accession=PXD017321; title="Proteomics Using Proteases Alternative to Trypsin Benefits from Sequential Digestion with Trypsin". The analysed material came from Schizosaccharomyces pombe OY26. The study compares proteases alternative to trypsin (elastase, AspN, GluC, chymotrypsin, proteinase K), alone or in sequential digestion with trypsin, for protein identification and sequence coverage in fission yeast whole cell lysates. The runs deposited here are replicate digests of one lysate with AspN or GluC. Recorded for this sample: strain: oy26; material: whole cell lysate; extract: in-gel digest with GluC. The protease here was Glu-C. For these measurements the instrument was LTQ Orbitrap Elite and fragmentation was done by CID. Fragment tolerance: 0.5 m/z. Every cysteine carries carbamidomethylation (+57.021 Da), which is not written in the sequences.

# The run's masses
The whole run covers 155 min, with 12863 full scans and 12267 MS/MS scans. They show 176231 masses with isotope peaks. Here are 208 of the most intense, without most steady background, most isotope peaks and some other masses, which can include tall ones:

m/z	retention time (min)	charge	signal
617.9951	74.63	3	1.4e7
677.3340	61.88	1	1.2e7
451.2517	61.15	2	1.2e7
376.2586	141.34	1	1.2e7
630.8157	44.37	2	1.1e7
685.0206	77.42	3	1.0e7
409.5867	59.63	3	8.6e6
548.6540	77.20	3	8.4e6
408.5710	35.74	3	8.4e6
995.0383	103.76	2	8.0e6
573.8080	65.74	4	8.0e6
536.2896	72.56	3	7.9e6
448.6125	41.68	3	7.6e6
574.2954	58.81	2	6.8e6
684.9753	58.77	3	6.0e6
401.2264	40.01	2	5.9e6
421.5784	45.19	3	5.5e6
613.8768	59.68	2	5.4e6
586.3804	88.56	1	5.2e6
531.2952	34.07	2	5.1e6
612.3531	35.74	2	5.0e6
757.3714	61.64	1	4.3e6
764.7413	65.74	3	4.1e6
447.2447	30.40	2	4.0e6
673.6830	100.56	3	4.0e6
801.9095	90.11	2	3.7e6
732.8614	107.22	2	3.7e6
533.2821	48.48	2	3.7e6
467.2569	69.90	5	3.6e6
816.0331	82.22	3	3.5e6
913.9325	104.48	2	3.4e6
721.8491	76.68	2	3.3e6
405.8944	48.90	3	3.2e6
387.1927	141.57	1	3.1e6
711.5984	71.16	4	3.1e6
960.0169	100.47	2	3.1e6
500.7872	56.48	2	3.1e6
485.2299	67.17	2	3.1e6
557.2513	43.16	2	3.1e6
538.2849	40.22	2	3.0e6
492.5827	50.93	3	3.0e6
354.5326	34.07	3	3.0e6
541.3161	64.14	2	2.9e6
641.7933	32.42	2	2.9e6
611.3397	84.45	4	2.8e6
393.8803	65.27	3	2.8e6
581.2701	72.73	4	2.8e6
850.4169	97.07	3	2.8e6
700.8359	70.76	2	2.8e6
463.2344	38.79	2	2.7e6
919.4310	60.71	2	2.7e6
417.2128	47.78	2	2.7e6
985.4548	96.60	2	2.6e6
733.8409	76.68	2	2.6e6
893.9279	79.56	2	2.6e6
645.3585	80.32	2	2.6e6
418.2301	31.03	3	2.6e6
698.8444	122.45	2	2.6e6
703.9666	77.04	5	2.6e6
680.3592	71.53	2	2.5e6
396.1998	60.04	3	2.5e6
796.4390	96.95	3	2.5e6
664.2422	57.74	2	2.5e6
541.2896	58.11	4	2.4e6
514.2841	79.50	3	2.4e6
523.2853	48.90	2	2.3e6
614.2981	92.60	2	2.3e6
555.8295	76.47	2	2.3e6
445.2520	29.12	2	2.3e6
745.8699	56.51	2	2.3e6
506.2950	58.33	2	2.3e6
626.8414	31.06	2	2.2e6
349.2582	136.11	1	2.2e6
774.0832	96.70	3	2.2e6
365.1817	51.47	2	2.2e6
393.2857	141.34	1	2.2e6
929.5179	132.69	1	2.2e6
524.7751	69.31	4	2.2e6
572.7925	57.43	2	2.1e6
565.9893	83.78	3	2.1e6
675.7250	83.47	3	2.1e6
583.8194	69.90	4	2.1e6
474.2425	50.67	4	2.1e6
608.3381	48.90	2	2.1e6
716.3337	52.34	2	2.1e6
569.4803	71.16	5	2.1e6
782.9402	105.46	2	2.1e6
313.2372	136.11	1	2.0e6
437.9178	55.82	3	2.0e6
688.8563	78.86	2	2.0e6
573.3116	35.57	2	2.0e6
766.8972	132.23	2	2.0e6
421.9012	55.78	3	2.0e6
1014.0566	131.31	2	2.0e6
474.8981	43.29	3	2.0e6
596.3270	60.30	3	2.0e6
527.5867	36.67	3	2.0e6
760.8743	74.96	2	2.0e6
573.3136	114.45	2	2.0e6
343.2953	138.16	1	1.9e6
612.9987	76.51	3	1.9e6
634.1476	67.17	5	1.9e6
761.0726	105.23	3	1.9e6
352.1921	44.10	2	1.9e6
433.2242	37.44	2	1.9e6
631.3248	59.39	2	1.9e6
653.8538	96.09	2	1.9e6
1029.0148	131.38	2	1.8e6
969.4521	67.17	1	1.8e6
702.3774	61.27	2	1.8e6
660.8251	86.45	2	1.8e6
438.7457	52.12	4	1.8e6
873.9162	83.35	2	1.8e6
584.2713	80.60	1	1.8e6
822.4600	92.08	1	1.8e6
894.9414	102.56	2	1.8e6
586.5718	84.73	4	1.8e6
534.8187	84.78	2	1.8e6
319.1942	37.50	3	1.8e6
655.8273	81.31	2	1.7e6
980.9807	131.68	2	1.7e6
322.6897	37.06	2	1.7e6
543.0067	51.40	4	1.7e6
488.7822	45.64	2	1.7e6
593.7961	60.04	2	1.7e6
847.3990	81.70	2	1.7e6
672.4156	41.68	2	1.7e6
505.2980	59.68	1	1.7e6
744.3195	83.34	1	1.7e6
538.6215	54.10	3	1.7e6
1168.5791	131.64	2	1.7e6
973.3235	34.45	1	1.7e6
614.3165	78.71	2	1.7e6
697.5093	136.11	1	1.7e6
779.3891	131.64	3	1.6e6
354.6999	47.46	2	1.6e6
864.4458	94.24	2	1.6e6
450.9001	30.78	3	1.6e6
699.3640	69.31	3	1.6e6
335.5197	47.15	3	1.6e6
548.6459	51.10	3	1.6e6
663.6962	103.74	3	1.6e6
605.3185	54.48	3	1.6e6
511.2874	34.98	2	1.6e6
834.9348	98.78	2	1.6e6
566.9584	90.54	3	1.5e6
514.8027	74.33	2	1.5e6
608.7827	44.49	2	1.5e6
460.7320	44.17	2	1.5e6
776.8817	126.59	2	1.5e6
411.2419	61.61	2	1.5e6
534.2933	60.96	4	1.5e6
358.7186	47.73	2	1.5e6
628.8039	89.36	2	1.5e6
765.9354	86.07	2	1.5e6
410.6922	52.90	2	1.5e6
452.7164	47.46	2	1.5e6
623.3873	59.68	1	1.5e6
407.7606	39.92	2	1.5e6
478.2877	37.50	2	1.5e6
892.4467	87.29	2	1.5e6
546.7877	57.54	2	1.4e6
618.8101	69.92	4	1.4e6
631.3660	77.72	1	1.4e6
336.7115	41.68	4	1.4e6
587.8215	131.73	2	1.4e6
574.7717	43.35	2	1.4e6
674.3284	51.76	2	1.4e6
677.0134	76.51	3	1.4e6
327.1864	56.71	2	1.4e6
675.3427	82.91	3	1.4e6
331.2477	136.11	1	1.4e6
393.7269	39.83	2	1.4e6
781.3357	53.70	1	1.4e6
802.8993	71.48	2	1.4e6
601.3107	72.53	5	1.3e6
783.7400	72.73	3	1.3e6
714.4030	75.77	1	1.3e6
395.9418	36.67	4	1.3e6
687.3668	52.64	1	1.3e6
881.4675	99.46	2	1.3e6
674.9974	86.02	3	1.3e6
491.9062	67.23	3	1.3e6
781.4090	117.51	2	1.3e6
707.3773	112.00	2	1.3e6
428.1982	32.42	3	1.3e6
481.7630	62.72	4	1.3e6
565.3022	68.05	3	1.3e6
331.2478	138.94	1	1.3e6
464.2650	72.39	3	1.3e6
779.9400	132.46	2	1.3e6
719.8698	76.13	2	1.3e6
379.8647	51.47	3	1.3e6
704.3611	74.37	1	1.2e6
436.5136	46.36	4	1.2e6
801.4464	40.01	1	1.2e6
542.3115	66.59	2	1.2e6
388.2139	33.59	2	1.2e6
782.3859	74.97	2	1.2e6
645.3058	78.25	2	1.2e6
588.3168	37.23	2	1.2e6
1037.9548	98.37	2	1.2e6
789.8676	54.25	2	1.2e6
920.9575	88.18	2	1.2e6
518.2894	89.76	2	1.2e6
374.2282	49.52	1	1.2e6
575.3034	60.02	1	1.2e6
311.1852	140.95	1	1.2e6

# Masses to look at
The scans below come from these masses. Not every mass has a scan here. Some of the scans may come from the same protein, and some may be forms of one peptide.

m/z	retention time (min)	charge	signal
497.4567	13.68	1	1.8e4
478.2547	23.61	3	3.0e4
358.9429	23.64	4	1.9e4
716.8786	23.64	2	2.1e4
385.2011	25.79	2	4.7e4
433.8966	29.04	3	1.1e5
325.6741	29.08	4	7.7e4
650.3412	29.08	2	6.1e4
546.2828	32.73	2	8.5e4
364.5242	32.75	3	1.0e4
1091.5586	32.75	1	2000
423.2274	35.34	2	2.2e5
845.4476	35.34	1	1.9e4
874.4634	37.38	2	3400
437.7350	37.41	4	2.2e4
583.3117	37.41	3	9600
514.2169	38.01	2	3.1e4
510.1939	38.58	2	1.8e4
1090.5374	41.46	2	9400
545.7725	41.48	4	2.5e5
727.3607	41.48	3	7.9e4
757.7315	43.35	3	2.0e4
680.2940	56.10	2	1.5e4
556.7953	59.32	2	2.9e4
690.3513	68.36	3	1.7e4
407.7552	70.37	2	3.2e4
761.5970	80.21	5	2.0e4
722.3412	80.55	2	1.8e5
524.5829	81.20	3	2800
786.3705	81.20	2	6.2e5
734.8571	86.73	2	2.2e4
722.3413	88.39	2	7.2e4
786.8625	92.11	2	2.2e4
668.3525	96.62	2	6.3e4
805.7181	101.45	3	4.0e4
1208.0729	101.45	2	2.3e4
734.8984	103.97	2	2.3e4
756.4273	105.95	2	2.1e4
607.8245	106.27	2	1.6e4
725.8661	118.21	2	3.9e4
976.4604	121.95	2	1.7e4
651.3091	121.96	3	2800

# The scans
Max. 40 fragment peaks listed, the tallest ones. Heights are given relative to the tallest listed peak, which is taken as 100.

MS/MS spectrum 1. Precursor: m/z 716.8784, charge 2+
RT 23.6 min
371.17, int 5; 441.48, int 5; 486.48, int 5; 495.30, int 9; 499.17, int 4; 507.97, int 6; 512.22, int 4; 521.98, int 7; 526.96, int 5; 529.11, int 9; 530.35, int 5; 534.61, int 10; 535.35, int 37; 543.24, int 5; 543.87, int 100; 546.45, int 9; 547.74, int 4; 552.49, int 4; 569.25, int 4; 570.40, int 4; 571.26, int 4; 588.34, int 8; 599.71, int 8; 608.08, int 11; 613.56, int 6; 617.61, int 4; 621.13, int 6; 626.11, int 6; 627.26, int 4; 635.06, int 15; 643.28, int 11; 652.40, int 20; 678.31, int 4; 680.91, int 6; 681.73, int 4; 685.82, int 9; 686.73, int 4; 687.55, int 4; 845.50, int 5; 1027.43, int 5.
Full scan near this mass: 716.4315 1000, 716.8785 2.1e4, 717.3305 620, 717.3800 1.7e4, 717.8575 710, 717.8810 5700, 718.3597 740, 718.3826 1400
Peak annotations:
m/z 845.50: y8+
m/z 588.34: b5+
m/z 543.87: b10++
m/z 608.08: b11++ +K
m/z 643.28: b12++ +A
m/z 570.40: b5-H2O+
m/z 571.26: b5-NH3+
Likeliest peptide: RSTSRKPSADKAE
Certainty: 90%
Other contenders: n/a
Protein: Probable RNA-binding protein sce3 (sce3, O14369)

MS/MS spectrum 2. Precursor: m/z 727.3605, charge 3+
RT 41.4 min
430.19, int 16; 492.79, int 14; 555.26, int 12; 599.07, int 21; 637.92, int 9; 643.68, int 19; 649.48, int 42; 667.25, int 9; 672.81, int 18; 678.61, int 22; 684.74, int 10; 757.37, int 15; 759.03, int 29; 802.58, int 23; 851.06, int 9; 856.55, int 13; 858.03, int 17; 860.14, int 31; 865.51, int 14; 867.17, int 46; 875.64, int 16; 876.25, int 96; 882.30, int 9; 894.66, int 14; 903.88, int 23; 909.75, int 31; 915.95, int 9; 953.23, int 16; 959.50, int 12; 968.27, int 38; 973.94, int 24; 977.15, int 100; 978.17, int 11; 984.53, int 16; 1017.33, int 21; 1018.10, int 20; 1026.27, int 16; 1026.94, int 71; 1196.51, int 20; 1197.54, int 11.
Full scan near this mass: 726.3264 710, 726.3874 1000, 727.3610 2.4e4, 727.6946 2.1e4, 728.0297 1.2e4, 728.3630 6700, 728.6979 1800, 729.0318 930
Peak annotations:
m/z 667.25: y6+
m/z 882.30: y8+ +KS
m/z 1196.51: y11+ +GEK
m/z 599.07: y11++
m/z 876.25: y16++
m/z 977.15: y18++ +SD
m/z 1026.94: y19++ +V
m/z 430.19: b4+
m/z 984.53: b9+
m/z 492.79: b9++
m/z 757.37: b14++
m/z 865.51: b16++ +SE
m/z 915.95: b17++ +T
m/z 973.94: b18++ +D
m/z 649.48: b18+++
m/z 856.55: b16-H2O++
m/z 684.74: y13++ or y19+++
m/z 1197.54: y11+ isotope
Likeliest peptide: KVSDIRLGDGEKKSSETDSE
Certainty: 99%
Other contenders: n/a
Protein: Probable RNA-binding protein sce3 (sce3, O14369)

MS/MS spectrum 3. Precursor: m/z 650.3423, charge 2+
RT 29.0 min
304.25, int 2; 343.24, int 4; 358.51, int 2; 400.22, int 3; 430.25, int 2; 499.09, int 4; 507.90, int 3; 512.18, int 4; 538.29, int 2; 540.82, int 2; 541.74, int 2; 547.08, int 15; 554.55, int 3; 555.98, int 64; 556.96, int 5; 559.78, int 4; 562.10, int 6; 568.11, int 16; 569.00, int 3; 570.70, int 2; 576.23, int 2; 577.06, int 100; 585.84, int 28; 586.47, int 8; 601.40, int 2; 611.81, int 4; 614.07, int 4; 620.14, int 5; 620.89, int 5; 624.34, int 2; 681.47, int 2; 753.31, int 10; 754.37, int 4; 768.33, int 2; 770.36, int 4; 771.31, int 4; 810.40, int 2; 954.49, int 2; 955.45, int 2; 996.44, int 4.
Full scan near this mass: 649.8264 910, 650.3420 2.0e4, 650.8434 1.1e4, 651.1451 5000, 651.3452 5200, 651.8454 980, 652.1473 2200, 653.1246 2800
Peak annotations:
m/z 304.25: y2+ +RE
m/z 547.08: y4+ +SR
m/z 343.24: b3+ +SVR
m/z 430.25: b4+ +S
m/z 624.34: b6+ +PP
m/z 753.31: b7+ +E
m/z 996.44: b9+ +SR
m/z 577.06: b10++ +R
m/z 568.11: b10-H2O++ or b10-NH3++
m/z 754.37: b7+ isotope
Likeliest peptide: SVRSPPESRRE
Certainty: 99%
Other contenders: n/a
Protein: Probable RNA-binding protein sce3 (sce3, O14369)

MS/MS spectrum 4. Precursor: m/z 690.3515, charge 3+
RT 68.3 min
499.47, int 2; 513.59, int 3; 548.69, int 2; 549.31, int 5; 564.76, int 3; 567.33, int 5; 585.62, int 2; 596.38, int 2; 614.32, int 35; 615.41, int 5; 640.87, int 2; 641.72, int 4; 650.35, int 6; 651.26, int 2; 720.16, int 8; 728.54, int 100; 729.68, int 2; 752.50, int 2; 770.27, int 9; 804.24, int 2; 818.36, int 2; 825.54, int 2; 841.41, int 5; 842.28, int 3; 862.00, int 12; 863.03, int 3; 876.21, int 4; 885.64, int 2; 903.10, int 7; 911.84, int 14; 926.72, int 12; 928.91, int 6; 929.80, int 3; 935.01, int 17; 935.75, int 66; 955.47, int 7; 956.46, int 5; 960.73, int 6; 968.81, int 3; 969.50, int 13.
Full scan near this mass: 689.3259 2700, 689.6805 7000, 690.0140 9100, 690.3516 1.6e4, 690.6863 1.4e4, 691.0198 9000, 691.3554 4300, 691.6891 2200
Peak annotations: nothing assigned
Likeliest peptide: no confident match

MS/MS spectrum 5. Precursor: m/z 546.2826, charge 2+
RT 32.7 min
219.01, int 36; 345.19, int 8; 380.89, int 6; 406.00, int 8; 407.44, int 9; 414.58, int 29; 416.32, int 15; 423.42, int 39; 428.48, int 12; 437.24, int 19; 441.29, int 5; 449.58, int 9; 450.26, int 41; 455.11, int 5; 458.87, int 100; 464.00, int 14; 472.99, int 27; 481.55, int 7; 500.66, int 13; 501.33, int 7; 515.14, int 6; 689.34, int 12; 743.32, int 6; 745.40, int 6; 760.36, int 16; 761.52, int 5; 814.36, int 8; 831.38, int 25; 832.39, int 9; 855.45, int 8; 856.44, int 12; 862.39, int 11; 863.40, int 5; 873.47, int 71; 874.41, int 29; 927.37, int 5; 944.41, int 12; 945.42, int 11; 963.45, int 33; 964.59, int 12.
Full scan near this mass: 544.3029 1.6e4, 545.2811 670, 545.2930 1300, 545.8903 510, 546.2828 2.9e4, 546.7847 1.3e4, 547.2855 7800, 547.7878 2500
Peak annotations:
m/z 219.01: y2+ +AE
m/z 862.39: y8+
m/z 963.45: y9+ +T
m/z 345.19: b3+ +KTD
m/z 689.34: b6+ +KTD
m/z 760.36: b7+ +A
m/z 873.47: b8+ +I
m/z 437.24: b8++
m/z 944.41: b9+ +A
m/z 455.11: b4-H2O+
m/z 743.32: b7-NH3+
m/z 855.45: b8-H2O+
m/z 856.44: b8-NH3+
m/z 927.37: b9-NH3+
m/z 761.52: b7+ isotope
m/z 863.40: y8+ isotope
m/z 874.41: b8+ isotope
m/z 964.59: y9+ isotope
Likeliest peptide: KTDKTDAIAE
Certainty: 99%
Other contenders: n/a
Protein: Probable RNA-binding protein sce3 (sce3, O14369)

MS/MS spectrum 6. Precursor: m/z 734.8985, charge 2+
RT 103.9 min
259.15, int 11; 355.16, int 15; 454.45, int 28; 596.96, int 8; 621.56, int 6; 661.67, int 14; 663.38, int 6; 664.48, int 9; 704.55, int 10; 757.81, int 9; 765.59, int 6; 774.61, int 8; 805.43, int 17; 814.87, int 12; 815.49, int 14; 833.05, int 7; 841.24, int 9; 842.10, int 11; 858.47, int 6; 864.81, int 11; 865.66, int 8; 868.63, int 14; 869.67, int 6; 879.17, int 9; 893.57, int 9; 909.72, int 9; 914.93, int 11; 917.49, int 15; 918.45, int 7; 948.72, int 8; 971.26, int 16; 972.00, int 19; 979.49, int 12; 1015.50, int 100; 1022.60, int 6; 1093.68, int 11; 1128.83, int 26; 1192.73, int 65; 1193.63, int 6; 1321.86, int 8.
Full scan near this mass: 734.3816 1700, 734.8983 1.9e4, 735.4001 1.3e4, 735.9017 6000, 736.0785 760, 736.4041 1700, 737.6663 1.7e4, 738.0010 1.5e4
Peak annotations:
m/z 704.55: y6+
m/z 805.43: y7+ +T
m/z 1015.50: y9+ +PI
m/z 454.45: b5+
m/z 664.48: b7+ +PI
m/z 765.59: b8+ +T
m/z 893.57: b9+ +Q
m/z 1022.60: b10+ +E
m/z 1093.68: b11+ +A
m/z 1192.73: b12+ +V
m/z 1321.86: b13+ +E
m/z 259.15: y2-H2O+
m/z 1193.63: b12+ isotope
Likeliest peptide: VAAVLPITQEAVEE
Certainty: 99%
Other contenders: n/a
Protein: Large ribosomal subunit protein eL13 (rpl13, O74175)

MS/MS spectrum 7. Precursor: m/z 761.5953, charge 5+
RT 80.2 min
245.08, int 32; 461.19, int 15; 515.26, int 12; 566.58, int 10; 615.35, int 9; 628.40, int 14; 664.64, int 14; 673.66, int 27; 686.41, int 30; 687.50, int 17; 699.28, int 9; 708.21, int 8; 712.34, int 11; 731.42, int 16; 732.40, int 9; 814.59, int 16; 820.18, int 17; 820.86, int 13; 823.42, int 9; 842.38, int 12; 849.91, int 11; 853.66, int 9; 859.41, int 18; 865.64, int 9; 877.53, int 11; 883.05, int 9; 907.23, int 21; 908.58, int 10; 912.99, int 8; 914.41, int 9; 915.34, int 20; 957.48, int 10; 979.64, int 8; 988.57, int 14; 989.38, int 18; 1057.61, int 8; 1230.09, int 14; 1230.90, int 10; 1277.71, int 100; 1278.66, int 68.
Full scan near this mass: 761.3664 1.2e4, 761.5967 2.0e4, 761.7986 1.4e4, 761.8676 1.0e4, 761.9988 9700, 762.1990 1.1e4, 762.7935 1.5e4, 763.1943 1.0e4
Peak annotations:
m/z 461.19: y4+
m/z 686.41: y6+ +PK
m/z 957.48: y9+ +GTL
m/z 907.23: y16++
m/z 988.57: y17++ +Y
m/z 1230.09: y22++
m/z 853.66: y23+++ +V
m/z 731.42: b5+
m/z 859.41: b6+ +K
m/z 673.66: b12++
m/z 915.34: b17++
m/z 979.64: y17-H2O++
m/z 842.38: b6-NH3+
m/z 687.50: y6+ isotope
m/z 732.40: b5+ isotope
Likeliest peptide: FWRQIKTAGSAVPAN(deam)SLYLQKAYHDGTLPKPDTE
Certainty: 40%
Other contenders: FWRQIKTAGSAVPANSLYLQKAYHDGTLPKPDTE isolated at M+1 (30%); FWRQIKTAGSAVPANSLYLQ(deam)KAYHDGTLPKPDTE (10%); anything else (20%)
Protein: Probable mannose-1-phosphate guanyltransferase (SPBC13G1.02, O60064)

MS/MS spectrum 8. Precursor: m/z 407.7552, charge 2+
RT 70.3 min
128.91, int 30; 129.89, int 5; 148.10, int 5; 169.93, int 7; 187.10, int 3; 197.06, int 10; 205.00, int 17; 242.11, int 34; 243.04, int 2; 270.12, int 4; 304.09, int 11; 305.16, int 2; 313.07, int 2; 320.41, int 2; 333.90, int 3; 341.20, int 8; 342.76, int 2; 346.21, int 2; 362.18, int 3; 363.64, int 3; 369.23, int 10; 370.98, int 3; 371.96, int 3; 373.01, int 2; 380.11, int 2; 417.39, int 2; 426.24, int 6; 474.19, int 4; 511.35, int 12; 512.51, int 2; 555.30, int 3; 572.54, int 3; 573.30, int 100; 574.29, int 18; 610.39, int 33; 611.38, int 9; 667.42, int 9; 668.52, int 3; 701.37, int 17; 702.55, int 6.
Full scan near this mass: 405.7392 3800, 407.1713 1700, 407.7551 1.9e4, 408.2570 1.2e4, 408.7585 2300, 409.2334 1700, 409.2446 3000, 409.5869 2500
Peak annotations:
m/z 148.10: y1+ +E
m/z 205.00: y2+ +G
m/z 304.09: y3+ +V
m/z 474.19: y5+ +GL
m/z 573.30: y6+ +V
m/z 701.37: y7+ +K
m/z 242.11: b2+ +IK
m/z 341.20: b3+ +V
m/z 511.35: b5+ +GL
m/z 610.39: b6+ +V
m/z 667.42: b7+ +G
m/z 187.10: y2-H2O+
m/z 555.30: y6-H2O+
m/z 512.51: b5+ isotope
m/z 574.29: y6+ isotope
m/z 611.38: b6+ isotope
m/z 668.52: b7+ isotope
m/z 702.55: y7+ isotope
Likeliest peptide: IKVGLVGE
Certainty: 99%
Other contenders: n/a
Protein: Probable mannose-1-phosphate guanyltransferase (SPBC13G1.02, O60064)

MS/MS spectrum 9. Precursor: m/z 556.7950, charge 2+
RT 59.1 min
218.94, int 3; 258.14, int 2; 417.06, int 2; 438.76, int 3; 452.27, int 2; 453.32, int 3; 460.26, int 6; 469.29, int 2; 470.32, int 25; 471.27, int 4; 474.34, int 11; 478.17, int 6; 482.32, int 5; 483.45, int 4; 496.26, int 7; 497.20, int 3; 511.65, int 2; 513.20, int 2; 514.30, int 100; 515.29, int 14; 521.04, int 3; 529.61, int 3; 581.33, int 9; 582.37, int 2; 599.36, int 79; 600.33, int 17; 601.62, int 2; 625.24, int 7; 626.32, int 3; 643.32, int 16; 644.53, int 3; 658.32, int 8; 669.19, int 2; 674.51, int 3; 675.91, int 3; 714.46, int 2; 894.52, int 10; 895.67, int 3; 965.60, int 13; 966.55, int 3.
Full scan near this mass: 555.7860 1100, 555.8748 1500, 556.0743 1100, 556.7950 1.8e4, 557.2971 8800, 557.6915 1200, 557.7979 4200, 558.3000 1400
Peak annotations:
m/z 514.30: y5+
m/z 643.32: y6+ +E
m/z 258.14: b2+ +KE
m/z 470.32: b4+ +LV
m/z 599.36: b5+ +E
m/z 894.52: b8+ +PPT
m/z 965.60: b9+ +A
m/z 496.26: y5-H2O+
m/z 625.24: y6-H2O+
m/z 452.27: b4-H2O+
m/z 453.32: b4-NH3+
m/z 581.33: b5-H2O+
m/z 474.34: b9-H2O++
m/z 471.27: b4+ isotope
m/z 497.20: y5-H2O+ isotope
m/z 515.29: y5+ isotope
m/z 600.33: b5+ isotope
m/z 626.32: y6-H2O+ isotope
m/z 895.67: b8+ isotope
Likeliest peptide: KELVEPPTAE
Certainty: 99%
Other contenders: n/a
Protein: Upstream activation factor subunit spp27 (spp27, O74503)

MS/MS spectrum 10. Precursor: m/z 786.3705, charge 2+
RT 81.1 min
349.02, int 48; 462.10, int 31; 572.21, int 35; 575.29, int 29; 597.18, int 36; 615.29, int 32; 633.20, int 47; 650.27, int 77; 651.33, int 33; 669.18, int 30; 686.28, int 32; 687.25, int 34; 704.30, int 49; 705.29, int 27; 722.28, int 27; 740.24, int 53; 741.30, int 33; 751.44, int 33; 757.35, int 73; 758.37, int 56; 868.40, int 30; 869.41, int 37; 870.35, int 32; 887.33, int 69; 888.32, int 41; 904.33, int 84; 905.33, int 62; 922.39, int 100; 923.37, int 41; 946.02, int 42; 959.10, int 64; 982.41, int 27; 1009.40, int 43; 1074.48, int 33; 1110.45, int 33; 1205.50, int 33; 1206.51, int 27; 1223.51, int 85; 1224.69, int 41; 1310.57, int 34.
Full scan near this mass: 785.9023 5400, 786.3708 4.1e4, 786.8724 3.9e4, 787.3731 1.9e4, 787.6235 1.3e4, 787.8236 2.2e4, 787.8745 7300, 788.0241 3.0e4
Peak annotations:
m/z 349.02: y3+ +SNE
m/z 462.10: y4+ +L
m/z 650.27: y6+ +ST
m/z 868.40: y8+ +AF
m/z 982.41: y9+ +N
m/z 722.28: y13++
m/z 704.30: b6+
m/z 922.39: b8+ +AF
m/z 1009.40: b9+ +S
m/z 1110.45: b10+ +T
m/z 1223.51: b11+ +L
m/z 1310.57: b12+ +S
m/z 572.21: b5-H2O+
m/z 687.25: b6-NH3+
m/z 757.35: b7-H2O+
m/z 904.33: b8-H2O+
m/z 1205.50: b11-H2O+
m/z 686.28: b6-H2O+ or y12++
m/z 651.33: y6+ isotope
m/z 705.29: b6+ isotope
m/z 905.33: b8-H2O+ isotope
m/z 923.37: b8+ isotope
m/z 1224.69: b11+ isotope
Likeliest peptide: EAKNFNAFSTLSNE
Certainty: 99%
Other contenders: n/a
Protein: Large ribosomal subunit protein eL13 (rpl13, O74175)

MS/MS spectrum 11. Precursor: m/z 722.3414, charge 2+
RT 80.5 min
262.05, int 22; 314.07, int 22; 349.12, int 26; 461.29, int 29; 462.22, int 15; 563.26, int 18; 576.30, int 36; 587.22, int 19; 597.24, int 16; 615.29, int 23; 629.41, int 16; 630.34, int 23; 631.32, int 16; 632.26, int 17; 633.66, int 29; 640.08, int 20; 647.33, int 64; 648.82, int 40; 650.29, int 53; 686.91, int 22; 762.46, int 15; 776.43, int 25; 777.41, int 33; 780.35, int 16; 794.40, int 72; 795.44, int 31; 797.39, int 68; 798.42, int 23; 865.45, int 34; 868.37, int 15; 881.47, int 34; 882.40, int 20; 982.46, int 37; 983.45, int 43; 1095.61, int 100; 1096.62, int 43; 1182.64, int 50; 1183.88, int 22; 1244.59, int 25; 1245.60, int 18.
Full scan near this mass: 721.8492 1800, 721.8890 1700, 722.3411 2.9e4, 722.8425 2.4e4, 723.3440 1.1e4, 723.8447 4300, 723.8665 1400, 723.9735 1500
Against scan 10, this peptide measures about 128.06 Da lighter. Shared peaks include that scan's y3+, y4+, y6+ and y8+. Moved by the same mass: that scan's b6+ to 576.30 (b5+ here), b8+ to 794.40 (b7+ here), b9+ to 881.47 (b8+ here), b10+ to 982.46 (b9+ here), b11+ to 1095.61 (b10+ here).
Peak annotations:
m/z 262.05: y2+ +NE
m/z 349.12: y3+ +S
m/z 462.22: y4+ +L
m/z 563.26: y5+ +T
m/z 650.29: y6+ +S
m/z 797.39: y7+ +F
m/z 868.37: y8+ +A
m/z 983.45: y9+ +N(deam)
m/z 1244.59: y11+ +NF
m/z 686.91: y12++ +K
m/z 314.07: b3+ +AKN
m/z 461.29: b4+ +F
m/z 576.30: b5+ +N(deam)
m/z 647.33: b6+ +A
m/z 794.40: b7+ +F
m/z 881.47: b8+ +S
m/z 982.46: b9+ +T
m/z 1095.61: b10+ +L
m/z 1182.64: b11+ +S
m/z 648.82: b12++ +N
m/z 632.26: y6-H2O+
m/z 780.35: y7-NH3+
m/z 629.41: b6-H2O+
m/z 630.34: b6-NH3+
m/z 776.43: b7-H2O+
m/z 777.41: b7-NH3+
m/z 795.44: b7+ isotope
m/z 798.42: y7+ isotope
m/z 882.40: b8+ isotope
m/z 1096.62: b10+ isotope
m/z 1245.60: y11+ isotope
Likeliest peptide: AKNFN(deam)AFSTLSNE
Certainty: 98%
Other contenders: n/a
Protein: Large ribosomal subunit protein eL13 (rpl13, O74175)

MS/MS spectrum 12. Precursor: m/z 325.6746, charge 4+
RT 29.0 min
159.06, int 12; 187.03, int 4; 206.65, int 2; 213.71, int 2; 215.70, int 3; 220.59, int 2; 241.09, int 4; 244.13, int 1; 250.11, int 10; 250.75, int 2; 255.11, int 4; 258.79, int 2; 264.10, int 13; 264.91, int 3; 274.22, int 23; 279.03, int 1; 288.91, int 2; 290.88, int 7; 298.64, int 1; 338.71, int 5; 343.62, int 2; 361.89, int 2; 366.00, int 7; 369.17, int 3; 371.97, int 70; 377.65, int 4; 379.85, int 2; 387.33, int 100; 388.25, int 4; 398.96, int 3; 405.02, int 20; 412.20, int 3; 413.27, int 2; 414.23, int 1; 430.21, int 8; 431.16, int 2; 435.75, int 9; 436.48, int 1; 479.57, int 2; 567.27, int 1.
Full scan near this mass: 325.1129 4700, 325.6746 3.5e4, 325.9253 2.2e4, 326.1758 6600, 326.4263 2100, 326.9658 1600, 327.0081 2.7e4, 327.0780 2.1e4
Peak annotations:
m/z 274.22: y4++
m/z 338.71: y5++ +E
m/z 387.33: y6++ +P
m/z 435.75: y7++ +P
m/z 371.97: y9+++ +RS
m/z 405.02: y10+++ +V
m/z 187.03: b2+ +SV
m/z 430.21: b4+ +RS
m/z 215.70: b4++
m/z 264.10: b5++ +P
m/z 159.06: a2+
m/z 431.16: b4+ isotope
Likeliest peptide: SVRSPPESRRE
Certainty: 99%
Other contenders: n/a
Protein: Probable RNA-binding protein sce3 (sce3, O14369)

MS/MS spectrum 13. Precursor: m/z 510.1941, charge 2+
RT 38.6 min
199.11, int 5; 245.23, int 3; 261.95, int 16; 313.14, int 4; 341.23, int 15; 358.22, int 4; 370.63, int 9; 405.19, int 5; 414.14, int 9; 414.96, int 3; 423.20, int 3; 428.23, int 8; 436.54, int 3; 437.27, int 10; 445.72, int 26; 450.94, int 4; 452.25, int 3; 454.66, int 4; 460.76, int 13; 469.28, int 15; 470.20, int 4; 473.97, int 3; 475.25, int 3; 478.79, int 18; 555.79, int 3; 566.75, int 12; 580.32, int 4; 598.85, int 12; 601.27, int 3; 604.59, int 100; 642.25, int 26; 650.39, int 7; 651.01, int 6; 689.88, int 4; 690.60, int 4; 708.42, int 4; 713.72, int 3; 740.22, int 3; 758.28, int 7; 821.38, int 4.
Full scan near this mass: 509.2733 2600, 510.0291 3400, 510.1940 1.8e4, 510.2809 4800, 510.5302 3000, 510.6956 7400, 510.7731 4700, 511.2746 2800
Peak annotations: nothing assigned
Likeliest peptide: no peptide assigned

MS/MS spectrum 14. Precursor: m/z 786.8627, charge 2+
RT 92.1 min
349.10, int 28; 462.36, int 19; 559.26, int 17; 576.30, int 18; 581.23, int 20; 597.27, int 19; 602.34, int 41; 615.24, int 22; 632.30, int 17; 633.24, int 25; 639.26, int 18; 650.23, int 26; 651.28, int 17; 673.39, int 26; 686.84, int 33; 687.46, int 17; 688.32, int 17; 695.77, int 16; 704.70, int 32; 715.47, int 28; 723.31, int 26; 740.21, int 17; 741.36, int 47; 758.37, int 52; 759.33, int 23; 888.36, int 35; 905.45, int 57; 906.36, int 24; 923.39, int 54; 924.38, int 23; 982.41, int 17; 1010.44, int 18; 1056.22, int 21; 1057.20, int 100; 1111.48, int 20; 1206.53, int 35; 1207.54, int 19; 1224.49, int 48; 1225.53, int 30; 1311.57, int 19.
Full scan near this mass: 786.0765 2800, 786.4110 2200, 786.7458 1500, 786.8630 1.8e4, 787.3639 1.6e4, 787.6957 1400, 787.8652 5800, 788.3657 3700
Relative to scan 10, the neutral mass is about 0.98 Da heavier. The peaks in common include that scan's y3+, y6+ and y9+.
Peak annotations:
m/z 349.10: y3+ +SNE
m/z 650.23: y6+ +STL
m/z 982.41: y9+ +NAF
m/z 686.84: y12++ +KN(deam)F
m/z 923.39: b8+
m/z 1010.44: b9+ +S
m/z 1111.48: b10+ +T
m/z 1224.49: b11+ +L
m/z 1311.57: b12+ +S
m/z 632.30: y6-H2O+
m/z 633.24: y6-NH3+
m/z 758.37: b7-H2O+
m/z 905.45: b8-H2O+
m/z 1206.53: b11-H2O+
m/z 462.36: b8++ or y4+
m/z 924.38: b8+ isotope
m/z 1225.53: b11+ isotope
Likeliest peptide: EAKN(deam)FNAFSTLSNE
Certainty: 70%
Other contenders: EAKNFN(deam)AFSTLSNE (10%); anything else (20%)
The fragments leave the site open.
Protein: Large ribosomal subunit protein eL13 (rpl13, O74175)

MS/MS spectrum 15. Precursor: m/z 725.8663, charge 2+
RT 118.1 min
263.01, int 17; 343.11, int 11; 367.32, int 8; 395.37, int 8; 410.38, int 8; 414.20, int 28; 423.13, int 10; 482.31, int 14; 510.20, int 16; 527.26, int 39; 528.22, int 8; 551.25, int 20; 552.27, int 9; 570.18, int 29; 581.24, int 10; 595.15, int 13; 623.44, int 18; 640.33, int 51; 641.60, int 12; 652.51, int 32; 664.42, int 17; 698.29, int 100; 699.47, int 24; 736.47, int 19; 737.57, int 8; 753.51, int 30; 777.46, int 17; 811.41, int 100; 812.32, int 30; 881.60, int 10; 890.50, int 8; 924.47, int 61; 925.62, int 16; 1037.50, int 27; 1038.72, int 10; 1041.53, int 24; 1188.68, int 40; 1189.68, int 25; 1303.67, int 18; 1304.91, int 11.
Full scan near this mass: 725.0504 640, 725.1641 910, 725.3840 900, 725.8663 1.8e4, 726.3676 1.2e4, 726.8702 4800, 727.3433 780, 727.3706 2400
Peak annotations:
m/z 263.01: y2+ +DE
m/z 570.18: y4+ +CF
m/z 698.29: y5+ +K
m/z 811.41: y6+ +L
m/z 924.47: y7+ +I
m/z 1037.50: y8+ +L
m/z 343.11: b3+ +DLN
m/z 414.20: b4+ +A
m/z 527.26: b5+ +L
m/z 640.33: b6+ +I
m/z 753.51: b7+ +L
m/z 881.60: b8+ +K
m/z 1041.53: b9+ +C
m/z 1188.68: b10+ +F
m/z 1303.67: b11+ +D
m/z 652.51: b11++
m/z 510.20: b5-NH3+
m/z 736.47: b7-NH3+
m/z 528.22: b5+ isotope
m/z 699.47: y5+ isotope
m/z 737.57: b7-NH3+ isotope
m/z 812.32: y6+ isotope
m/z 925.62: y7+ isotope
m/z 1189.68: b10+ isotope
Likeliest peptide: DLNALILKCFDE
Certainty: 99%
Other contenders: n/a
Protein: Upstream activation factor subunit spp27 (spp27, O74503)

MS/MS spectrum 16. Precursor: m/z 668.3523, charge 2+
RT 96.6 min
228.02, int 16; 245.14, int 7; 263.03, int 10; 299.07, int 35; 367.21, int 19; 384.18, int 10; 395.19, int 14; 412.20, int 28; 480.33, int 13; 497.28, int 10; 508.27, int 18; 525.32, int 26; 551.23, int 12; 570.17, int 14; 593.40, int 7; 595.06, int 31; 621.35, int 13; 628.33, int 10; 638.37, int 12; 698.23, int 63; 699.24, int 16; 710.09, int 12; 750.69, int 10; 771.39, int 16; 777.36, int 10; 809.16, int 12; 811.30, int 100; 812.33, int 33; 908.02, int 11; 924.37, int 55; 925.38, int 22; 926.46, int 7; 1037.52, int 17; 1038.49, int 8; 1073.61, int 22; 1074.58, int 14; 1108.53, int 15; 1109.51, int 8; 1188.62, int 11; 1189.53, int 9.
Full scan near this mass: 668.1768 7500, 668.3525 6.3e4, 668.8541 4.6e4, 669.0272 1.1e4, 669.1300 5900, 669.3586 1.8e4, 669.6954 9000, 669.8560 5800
Against scan 15, the neutral mass is about 115.03 Da lighter. The peaks in common include that scan's y2+, y4+, y5+, y6+, y7+ and y8+. Shifted by that mass: scan 15's b3+ to 228.02 (b2+ here), b4+ to 299.07 (b3+ here), b5+ to 412.20 (b4+ here), b6+ to 525.32 (b5+ here), b7+ to 638.37 (b6+ here).
Peak annotations:
m/z 263.03: y2+ +DE
m/z 570.17: y4+ +CF
m/z 698.23: y5+ +K
m/z 811.30: y6+ +L
m/z 924.37: y7+ +I
m/z 1037.52: y8+ +L
m/z 1108.53: y9+ +A
m/z 228.02: b2+ +LN
m/z 299.07: b3+ +A
m/z 412.20: b4+ +L
m/z 525.32: b5+ +I
m/z 638.37: b6+ +L
m/z 926.46: b8+ +KC
m/z 1073.61: b9+ +F
m/z 1188.62: b10+ +D
m/z 595.06: b10++
m/z 245.14: y2-H2O+
m/z 395.19: b4-NH3+
m/z 508.27: b5-NH3+
m/z 621.35: b6-NH3+
m/z 384.18: a4+
m/z 497.28: a5+
m/z 699.24: y5+ isotope
m/z 812.33: y6+ isotope
m/z 925.38: y7+ isotope
m/z 1038.49: y8+ isotope
m/z 1074.58: b9+ isotope
m/z 1109.51: y9+ isotope
m/z 1189.53: b10+ isotope
Likeliest peptide: LNALILKCFDE
Certainty: 99%
Other contenders: n/a
Protein: Upstream activation factor subunit spp27 (spp27, O74503)

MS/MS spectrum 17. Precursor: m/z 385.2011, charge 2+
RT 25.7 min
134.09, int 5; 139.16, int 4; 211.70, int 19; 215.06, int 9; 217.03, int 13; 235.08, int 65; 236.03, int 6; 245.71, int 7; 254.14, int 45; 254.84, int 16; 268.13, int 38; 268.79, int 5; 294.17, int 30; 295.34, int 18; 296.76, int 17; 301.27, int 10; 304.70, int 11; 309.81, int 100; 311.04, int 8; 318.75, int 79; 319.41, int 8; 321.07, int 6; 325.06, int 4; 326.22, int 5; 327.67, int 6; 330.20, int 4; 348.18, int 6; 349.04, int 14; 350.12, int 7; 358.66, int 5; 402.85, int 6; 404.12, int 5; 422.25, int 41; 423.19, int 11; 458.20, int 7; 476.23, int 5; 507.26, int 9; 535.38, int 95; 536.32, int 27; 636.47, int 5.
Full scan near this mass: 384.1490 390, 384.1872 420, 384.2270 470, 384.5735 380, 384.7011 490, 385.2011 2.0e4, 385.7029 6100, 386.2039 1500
Peak annotations: nothing assigned
Likeliest peptide: no peptide assigned

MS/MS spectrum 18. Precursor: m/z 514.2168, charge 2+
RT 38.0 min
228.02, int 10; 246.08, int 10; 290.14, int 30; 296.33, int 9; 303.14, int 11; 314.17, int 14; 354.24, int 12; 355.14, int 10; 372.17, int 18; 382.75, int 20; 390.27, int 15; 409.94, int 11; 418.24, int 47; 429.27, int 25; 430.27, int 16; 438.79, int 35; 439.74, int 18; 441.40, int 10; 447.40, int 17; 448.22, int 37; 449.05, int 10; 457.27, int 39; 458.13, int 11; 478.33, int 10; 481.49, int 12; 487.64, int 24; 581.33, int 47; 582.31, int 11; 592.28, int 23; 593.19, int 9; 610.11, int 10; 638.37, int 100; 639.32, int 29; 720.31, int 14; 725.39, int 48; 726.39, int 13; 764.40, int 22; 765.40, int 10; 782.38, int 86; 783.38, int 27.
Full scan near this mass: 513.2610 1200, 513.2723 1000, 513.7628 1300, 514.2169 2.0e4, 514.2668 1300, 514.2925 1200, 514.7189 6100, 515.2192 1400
Peak annotations:
m/z 290.14: y2+ +RD
m/z 418.24: y3+ +Q
m/z 581.33: y4+ +Y
m/z 638.37: y5+ +G
m/z 725.39: y6+ +S
m/z 782.38: y7+ +G
m/z 457.27: y8++ +M
m/z 246.08: b3+ +GGM
m/z 303.14: b4+ +G
m/z 390.27: b5+ +S
m/z 764.40: y7-H2O+
m/z 372.17: b5-H2O+
m/z 429.27: b6-H2O+
m/z 592.28: b7-H2O+
m/z 720.31: b8-H2O+
m/z 582.31: y4+ isotope
m/z 593.19: b7-H2O+ isotope
m/z 639.32: y5+ isotope
m/z 726.39: y6+ isotope
m/z 783.38: y7+ isotope
Likeliest peptide: GGMGSGYQRD
Certainty: 99%
Other contenders: n/a
Protein: Probable RNA-binding protein sce3 (sce3, O14369)

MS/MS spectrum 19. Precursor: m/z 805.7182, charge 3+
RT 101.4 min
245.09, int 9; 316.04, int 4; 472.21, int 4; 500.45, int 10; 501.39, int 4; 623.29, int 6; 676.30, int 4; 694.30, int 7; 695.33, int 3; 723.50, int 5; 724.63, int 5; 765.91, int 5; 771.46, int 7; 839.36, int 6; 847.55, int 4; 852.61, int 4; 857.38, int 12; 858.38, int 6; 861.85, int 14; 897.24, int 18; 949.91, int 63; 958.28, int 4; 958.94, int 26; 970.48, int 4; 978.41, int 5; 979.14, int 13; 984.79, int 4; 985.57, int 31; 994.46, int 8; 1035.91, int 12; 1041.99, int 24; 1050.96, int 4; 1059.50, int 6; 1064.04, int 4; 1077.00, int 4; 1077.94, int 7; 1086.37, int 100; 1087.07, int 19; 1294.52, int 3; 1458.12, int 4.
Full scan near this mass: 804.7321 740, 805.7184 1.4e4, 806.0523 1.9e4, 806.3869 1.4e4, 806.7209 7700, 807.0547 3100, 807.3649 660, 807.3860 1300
Peak annotations:
m/z 245.09: y2+ +PE
m/z 623.29: y5+ +YNT
m/z 694.30: y6+ +A
m/z 857.38: y7+ +Y
m/z 970.48: y8+ +I
m/z 1050.96: y19++
m/z 316.04: b3+ +TDV
m/z 500.45: b5+ +LA
m/z 723.50: b14++
m/z 861.85: b16++ +IY
m/z 897.24: b17++ +A
m/z 978.41: b18++ +Y
m/z 1035.91: b19++ +N
m/z 1086.37: b20++ +T
m/z 676.30: y6-H2O+
m/z 839.36: y7-H2O+
m/z 1077.00: b20-H2O++
m/z 949.91: y17-H2O++ or y17-NH3++
m/z 1041.99: y19-NH3++ or y19-H2O++
m/z 501.39: b5+ isotope
m/z 695.33: y6+ isotope
m/z 858.38: y7+ isotope
Likeliest peptide: TDVLAPLCSDSSKAIYAYNTPE
Certainty: 90%
Other contenders: n/a
Protein: Probable mannose-1-phosphate guanyltransferase (SPBC13G1.02, O60064)

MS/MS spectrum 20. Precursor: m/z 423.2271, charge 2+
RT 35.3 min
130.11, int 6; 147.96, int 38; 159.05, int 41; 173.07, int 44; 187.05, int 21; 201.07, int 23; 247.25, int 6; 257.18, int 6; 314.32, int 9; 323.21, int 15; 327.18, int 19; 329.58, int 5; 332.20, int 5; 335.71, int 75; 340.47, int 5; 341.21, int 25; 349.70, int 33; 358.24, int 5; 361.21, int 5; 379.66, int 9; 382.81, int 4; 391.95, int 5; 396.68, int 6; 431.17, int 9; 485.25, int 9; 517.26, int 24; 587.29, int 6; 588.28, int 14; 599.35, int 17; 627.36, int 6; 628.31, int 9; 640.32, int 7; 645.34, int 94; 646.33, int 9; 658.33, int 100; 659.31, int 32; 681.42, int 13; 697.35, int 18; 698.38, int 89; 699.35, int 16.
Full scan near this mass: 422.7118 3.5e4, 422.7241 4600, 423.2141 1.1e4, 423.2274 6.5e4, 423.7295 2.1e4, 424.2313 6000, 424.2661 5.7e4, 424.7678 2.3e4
Peak annotations:
m/z 147.96: y1+ +E
m/z 247.25: y2+ +V
m/z 361.21: y3+ +N
m/z 517.26: y4+ +R
m/z 645.34: y5+ +Q
m/z 323.21: y5++
m/z 379.66: y6++ +L
m/z 201.07: b2+ +SL
m/z 485.25: b4+ +QR
m/z 599.35: b5+ +N
m/z 698.38: b6+ +V
m/z 349.70: b6++
m/z 130.11: y1-H2O+
m/z 627.36: y5-H2O+
m/z 628.31: y5-NH3+
m/z 314.32: y5-H2O++
m/z 681.42: b6-NH3+
m/z 173.07: a2+
m/z 646.33: y5+ isotope
m/z 699.35: b6+ isotope
Likeliest peptide: SLQRNVE
Certainty: 98%
Other contenders: n/a
Protein: Large ribosomal subunit protein eL13 (rpl13, O74175)

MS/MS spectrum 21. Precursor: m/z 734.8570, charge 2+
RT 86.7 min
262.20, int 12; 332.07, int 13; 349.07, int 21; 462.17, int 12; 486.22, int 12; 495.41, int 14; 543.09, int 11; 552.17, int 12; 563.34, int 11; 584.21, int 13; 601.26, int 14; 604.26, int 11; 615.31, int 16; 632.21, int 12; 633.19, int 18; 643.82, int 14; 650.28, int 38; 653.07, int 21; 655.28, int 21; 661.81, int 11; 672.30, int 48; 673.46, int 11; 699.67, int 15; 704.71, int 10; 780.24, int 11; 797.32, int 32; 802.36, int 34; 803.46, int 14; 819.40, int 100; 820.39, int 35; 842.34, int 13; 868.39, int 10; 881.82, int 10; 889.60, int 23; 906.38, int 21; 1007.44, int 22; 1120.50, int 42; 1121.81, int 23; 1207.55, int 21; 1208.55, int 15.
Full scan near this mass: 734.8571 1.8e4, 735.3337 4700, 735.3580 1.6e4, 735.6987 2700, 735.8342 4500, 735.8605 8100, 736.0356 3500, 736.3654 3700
Relative to scan 11, this peptide measures about 25.03 Da heavier. Shared peaks include scan 11's y2+, y3+, y4+, y5+, y6+, y7+ and y8+. Shifted by that mass: scan 11's b5+ to 601.26, b6+ to 672.30, b7+ to 819.40, b8+ to 906.38, b9+ to 1007.44.
Peak annotations:
m/z 262.20: y2+ +NE
m/z 349.07: y3+ +S
m/z 462.17: y4+ +L
m/z 563.34: y5+ +T
m/z 650.28: y6+ +S
m/z 797.32: y7+ +F
m/z 868.39: y8+ +A
m/z 601.26: b5+
m/z 672.30: b6+ +A
m/z 819.40: b7+ +F
m/z 906.38: b8+ +S
m/z 1007.44: b9+ +T
m/z 1120.50: b10+ +L
m/z 1207.55: b11+ +S
m/z 604.26: b11++
m/z 332.07: y3-NH3+
m/z 632.21: y6-H2O+
m/z 633.19: y6-NH3+
m/z 584.21: b5-NH3+
m/z 655.28: b6-NH3+
m/z 802.36: b7-NH3+
m/z 673.46: b6+ isotope
m/z 803.46: b7-NH3+ isotope
m/z 820.39: b7+ isotope
m/z 1208.55: b11+ isotope
Likeliest peptide: (+26)-AKNFNAFSTLSNE
Certainty: 80%
Other contenders: anything else (20%)
Protein: Large ribosomal subunit protein eL13 (rpl13, O74175), if the peptide is right

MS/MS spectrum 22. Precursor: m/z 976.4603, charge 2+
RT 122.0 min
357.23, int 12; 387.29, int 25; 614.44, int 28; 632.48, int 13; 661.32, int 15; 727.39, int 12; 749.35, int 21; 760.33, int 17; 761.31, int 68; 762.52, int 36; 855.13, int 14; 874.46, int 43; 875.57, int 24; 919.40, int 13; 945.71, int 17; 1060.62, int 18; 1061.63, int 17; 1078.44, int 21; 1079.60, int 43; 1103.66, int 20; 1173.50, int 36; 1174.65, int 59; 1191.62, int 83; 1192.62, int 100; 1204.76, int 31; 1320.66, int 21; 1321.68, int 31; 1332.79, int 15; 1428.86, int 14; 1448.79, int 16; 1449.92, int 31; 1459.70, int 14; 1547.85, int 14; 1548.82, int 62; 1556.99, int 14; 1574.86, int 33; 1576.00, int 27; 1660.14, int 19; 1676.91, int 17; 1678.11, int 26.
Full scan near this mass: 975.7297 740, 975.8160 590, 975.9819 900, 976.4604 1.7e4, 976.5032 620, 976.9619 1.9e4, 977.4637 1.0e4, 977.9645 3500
Peak annotations:
m/z 632.48: y5+
m/z 761.31: y6+ +E
m/z 874.46: y7+ +I
m/z 1459.70: y13+
m/z 1574.86: y14+ +D
m/z 749.35: b7+
m/z 1078.44: b10+ +TDL
m/z 1191.62: b11+ +I
m/z 1320.66: b12+ +E
m/z 1448.79: b13+ +Q
m/z 1547.85: b14+ +V
m/z 1676.91: b15+ +E
m/z 661.32: b6-NH3+
m/z 1060.62: b10-H2O+
m/z 875.57: y7+ isotope
m/z 1576.00: y14+ isotope
Likeliest peptide: TYIDQGATDLIEQVEQE
Certainty: 99%
Other contenders: n/a
Protein: SUR7 family protein pun1 (pun1, O13729)

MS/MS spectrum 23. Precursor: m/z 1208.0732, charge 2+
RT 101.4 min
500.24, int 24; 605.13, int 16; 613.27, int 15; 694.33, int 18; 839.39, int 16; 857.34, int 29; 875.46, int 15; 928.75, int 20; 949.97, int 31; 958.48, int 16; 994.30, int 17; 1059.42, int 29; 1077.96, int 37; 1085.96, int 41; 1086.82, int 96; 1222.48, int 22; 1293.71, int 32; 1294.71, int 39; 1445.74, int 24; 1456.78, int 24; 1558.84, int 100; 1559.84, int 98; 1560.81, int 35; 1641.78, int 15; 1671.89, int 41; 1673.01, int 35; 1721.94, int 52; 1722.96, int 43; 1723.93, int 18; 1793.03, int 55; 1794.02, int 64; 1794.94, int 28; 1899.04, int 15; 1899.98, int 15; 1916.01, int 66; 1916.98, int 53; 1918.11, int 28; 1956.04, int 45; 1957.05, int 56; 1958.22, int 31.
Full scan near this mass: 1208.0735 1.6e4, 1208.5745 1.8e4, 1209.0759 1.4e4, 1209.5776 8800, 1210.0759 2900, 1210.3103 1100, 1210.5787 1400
Same neutral mass as scan 19, in a different charge state and at about the same time. The peaks in common include that scan's b5+, y6+ and y7+.
Peak annotations:
m/z 694.33: y6+
m/z 857.34: y7+ +Y
m/z 1916.01: y17+
m/z 958.48: y17++
m/z 994.30: y18++ +A
m/z 500.24: b5+
m/z 1445.74: b14+
m/z 1558.84: b15+ +I
m/z 1721.94: b16+ +Y
m/z 1793.03: b17+ +A
m/z 1956.04: b18+ +Y
m/z 839.39: y7-H2O+
m/z 1899.04: y17-NH3+
m/z 1559.84: b15+ isotope
m/z 1722.96: b16+ isotope
m/z 1794.02: b17+ isotope
m/z 1899.98: y17-NH3+ isotope
m/z 1916.98: y17+ isotope
m/z 1957.05: b18+ isotope
Likeliest peptide: TDVLAPLCSDSSKAIYAYNTPE
Certainty: 90%
Other contenders: n/a
Protein: Probable mannose-1-phosphate guanyltransferase (SPBC13G1.02, O60064)

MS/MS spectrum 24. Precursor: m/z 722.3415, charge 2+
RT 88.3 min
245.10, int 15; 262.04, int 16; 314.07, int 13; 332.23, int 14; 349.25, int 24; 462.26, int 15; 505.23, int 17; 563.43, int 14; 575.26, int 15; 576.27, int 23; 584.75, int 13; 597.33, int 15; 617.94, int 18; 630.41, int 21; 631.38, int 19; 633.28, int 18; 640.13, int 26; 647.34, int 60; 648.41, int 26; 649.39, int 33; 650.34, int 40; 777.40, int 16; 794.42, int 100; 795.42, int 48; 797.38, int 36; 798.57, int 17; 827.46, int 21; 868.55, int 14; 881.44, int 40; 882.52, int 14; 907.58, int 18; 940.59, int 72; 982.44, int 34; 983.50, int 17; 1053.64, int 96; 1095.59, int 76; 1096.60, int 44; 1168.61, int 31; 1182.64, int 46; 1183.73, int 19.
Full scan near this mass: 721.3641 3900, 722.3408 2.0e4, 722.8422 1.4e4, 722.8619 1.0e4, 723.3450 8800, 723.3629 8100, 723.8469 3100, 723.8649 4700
Same precursor as scan 11, but 8 min later. Recurring here: that scan's y2+, y3+, y4+, y5+, y6+, y7+, y8+ and y9+.
Peak annotations:
m/z 262.04: y2+ +NE
m/z 349.25: y3+ +S
m/z 462.26: y4+ +L
m/z 563.43: y5+ +T
m/z 650.34: y6+ +S
m/z 797.38: y7+ +F
m/z 868.55: y8+ +A
m/z 983.50: y9+ +N(deam)
m/z 314.07: b3+ +AKN
m/z 576.27: b5+ +FN(deam)
m/z 647.34: b6+ +A
m/z 794.42: b7+ +F
m/z 881.44: b8+ +S
m/z 982.44: b9+ +T
m/z 1095.59: b10+ +L
m/z 1182.64: b11+ +S
m/z 245.10: y2-NH3+
m/z 332.23: y3-NH3+
m/z 633.28: y6-NH3+
m/z 630.41: b6-NH3+
m/z 777.40: b7-NH3+
m/z 648.41: b6+ isotope
m/z 795.42: b7+ isotope
m/z 798.57: y7+ isotope
m/z 882.52: b8+ isotope
m/z 1096.60: b10+ isotope
m/z 1183.73: b11+ isotope
Likeliest peptide: AKNFN(deam)AFSTLSNE
Certainty: 85%
Other contenders: AKN(deam)FNAFSTLSNE (10%)
The fragments leave the site open.
Protein: Large ribosomal subunit protein eL13 (rpl13, O74175)

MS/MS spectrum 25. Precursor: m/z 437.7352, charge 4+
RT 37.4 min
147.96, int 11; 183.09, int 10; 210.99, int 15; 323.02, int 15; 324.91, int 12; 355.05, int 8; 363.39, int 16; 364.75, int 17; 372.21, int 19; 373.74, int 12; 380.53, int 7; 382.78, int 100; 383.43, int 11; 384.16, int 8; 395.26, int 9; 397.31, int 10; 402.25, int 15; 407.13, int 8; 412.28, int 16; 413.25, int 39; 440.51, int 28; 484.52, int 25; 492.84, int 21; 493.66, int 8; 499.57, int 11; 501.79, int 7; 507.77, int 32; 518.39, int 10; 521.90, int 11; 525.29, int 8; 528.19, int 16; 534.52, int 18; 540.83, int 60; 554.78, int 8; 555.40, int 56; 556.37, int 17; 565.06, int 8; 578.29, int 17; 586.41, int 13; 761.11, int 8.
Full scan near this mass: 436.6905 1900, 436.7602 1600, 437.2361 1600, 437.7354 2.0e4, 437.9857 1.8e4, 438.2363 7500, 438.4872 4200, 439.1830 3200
Against scan 2, this peptide measures about 432.15 Da lighter. Shared peaks include scan 2's b9++. Moved by the same mass, divided by the ion's charge: scan 2's y11++ to 382.78 (y7++ here), y18++ to 761.11 (y14++ here).
Peak annotations:
m/z 147.96: y1+ +E
m/z 578.29: y5+
m/z 382.78: y7++ +GE
m/z 761.11: y14++
m/z 507.77: y14+++
m/z 540.83: y15+++ +V
m/z 492.84: b9++
m/z 501.79: y14-H2O+++
m/z 412.28: b4-H2O+
m/z 413.25: b4-NH3+
m/z 440.51: y8++ or y12+++
m/z 525.29: y10++ or b5-H2O+
Likeliest peptide: KVSDIRLGDGEKKSSE
Certainty: 99%
Other contenders: n/a
Protein: Probable RNA-binding protein sce3 (sce3, O14369)

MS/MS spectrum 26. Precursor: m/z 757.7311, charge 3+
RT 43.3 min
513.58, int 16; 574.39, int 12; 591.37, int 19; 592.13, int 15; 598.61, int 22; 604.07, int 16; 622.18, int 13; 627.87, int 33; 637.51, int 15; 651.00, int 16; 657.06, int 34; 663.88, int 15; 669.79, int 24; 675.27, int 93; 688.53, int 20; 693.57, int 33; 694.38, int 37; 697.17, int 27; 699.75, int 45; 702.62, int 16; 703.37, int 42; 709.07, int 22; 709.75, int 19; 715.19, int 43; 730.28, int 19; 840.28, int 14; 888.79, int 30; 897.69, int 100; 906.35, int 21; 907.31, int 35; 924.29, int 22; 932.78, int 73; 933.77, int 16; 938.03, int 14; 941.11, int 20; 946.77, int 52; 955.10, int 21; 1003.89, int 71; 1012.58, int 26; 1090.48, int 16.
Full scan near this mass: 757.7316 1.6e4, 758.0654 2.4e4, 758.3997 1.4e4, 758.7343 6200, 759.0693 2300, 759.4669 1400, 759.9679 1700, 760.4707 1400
Peak annotations:
m/z 1090.48: y10+
m/z 906.35: y16++
m/z 657.06: y17+++ +R
m/z 699.75: y18+++ +E
m/z 591.37: b10++
m/z 955.10: b17++
m/z 675.27: b18+++ +N
m/z 709.07: b12-H2O++ or b19+++
Likeliest peptide: SSERPRLNLKPRSSSNVNTE
Certainty: 60%
Other contenders: anything else (40%)
Protein: Probable RNA-binding protein sce3 (sce3, O14369), if the peptide is right

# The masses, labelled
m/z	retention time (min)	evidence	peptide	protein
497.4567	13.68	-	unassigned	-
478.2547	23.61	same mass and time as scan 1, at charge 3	RSTSRKPSADKAE	sce3
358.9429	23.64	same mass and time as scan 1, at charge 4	RSTSRKPSADKAE	sce3
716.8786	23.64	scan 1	RSTSRKPSADKAE	sce3
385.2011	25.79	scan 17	unassigned	-
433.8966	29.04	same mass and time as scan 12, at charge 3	SVRSPPESRRE	sce3
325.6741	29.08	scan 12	SVRSPPESRRE	sce3
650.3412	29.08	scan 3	SVRSPPESRRE	sce3
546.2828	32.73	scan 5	KTDKTDAIAE	sce3
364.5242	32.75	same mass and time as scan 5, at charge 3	KTDKTDAIAE	sce3
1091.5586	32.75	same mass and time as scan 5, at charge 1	KTDKTDAIAE	sce3
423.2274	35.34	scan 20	SLQRNVE	rpl13
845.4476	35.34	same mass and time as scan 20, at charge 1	SLQRNVE	rpl13
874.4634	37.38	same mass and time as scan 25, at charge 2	KVSDIRLGDGEKKSSE	sce3
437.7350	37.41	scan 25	KVSDIRLGDGEKKSSE	sce3
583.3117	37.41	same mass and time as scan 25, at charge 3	KVSDIRLGDGEKKSSE	sce3
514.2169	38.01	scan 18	GGMGSGYQRD	sce3
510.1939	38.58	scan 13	unassigned	-
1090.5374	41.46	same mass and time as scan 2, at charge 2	KVSDIRLGDGEKKSSETDSE	sce3
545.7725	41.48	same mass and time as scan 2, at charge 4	KVSDIRLGDGEKKSSETDSE	sce3
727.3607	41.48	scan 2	KVSDIRLGDGEKKSSETDSE	sce3
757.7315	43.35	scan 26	SSERPRLNLKPRSSSNVNTE (uncertain)	sce3, if the peptide is right
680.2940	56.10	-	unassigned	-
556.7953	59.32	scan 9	KELVEPPTAE	spp27
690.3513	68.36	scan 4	unassigned	-
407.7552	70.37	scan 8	IKVGLVGE	SPBC13G1.02
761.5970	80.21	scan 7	FWRQIKTAGSAVPAN(deam)SLYLQKAYHDGTLPKPDTE (modification uncertain)	SPBC13G1.02
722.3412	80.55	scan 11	AKNFN(deam)AFSTLSNE	rpl13
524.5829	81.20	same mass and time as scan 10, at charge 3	EAKNFNAFSTLSNE	rpl13
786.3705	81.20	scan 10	EAKNFNAFSTLSNE	rpl13
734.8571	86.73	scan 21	(+26)-AKNFNAFSTLSNE (uncertain)	rpl13, if the peptide is right
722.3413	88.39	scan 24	AKNFN(deam)AFSTLSNE (site uncertain)	rpl13
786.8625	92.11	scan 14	EAKN(deam)FNAFSTLSNE (site uncertain)	rpl13
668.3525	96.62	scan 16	LNALILKCFDE	spp27
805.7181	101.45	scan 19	TDVLAPLCSDSSKAIYAYNTPE	SPBC13G1.02
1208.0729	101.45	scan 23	TDVLAPLCSDSSKAIYAYNTPE	SPBC13G1.02
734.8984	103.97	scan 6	VAAVLPITQEAVEE	rpl13
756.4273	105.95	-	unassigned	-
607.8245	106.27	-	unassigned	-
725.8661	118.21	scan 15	DLNALILKCFDE	spp27
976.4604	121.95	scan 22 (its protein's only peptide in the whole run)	TYIDQGATDLIEQVEQE	pun1 (rests on one peptide)
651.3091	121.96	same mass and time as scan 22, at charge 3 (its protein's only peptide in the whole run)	TYIDQGATDLIEQVEQE	pun1 (rests on one peptide)

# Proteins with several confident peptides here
- Scans 1, 2, 3, 5, 12, 18 and 25: 6 peptides of Probable RNA-binding protein sce3 (sce3, O14369). These scans cover residues 64-84 and 311-353 of its 388 residues. Scan 26 may belong here too.
- Scans 6, 10, 11, 14, 20 and 24: 4 peptides of Large ribosomal subunit protein eL13 (rpl13, O74175). These scans cover residues 108-114, 149-162 and 169-182 of its 208 residues. Scan 21 may belong here too.
- Scans 7, 8, 19 and 23: 3 peptides of Probable mannose-1-phosphate guanyltransferase (SPBC13G1.02, O60064). These scans cover residues 226-281 and 404-411 of its 414 residues.
- Scans 9, 15 and 16: 3 peptides of Upstream activation factor subunit spp27 (spp27, O74503). These scans cover residues 43-54 and 221-230 of its 233 residues.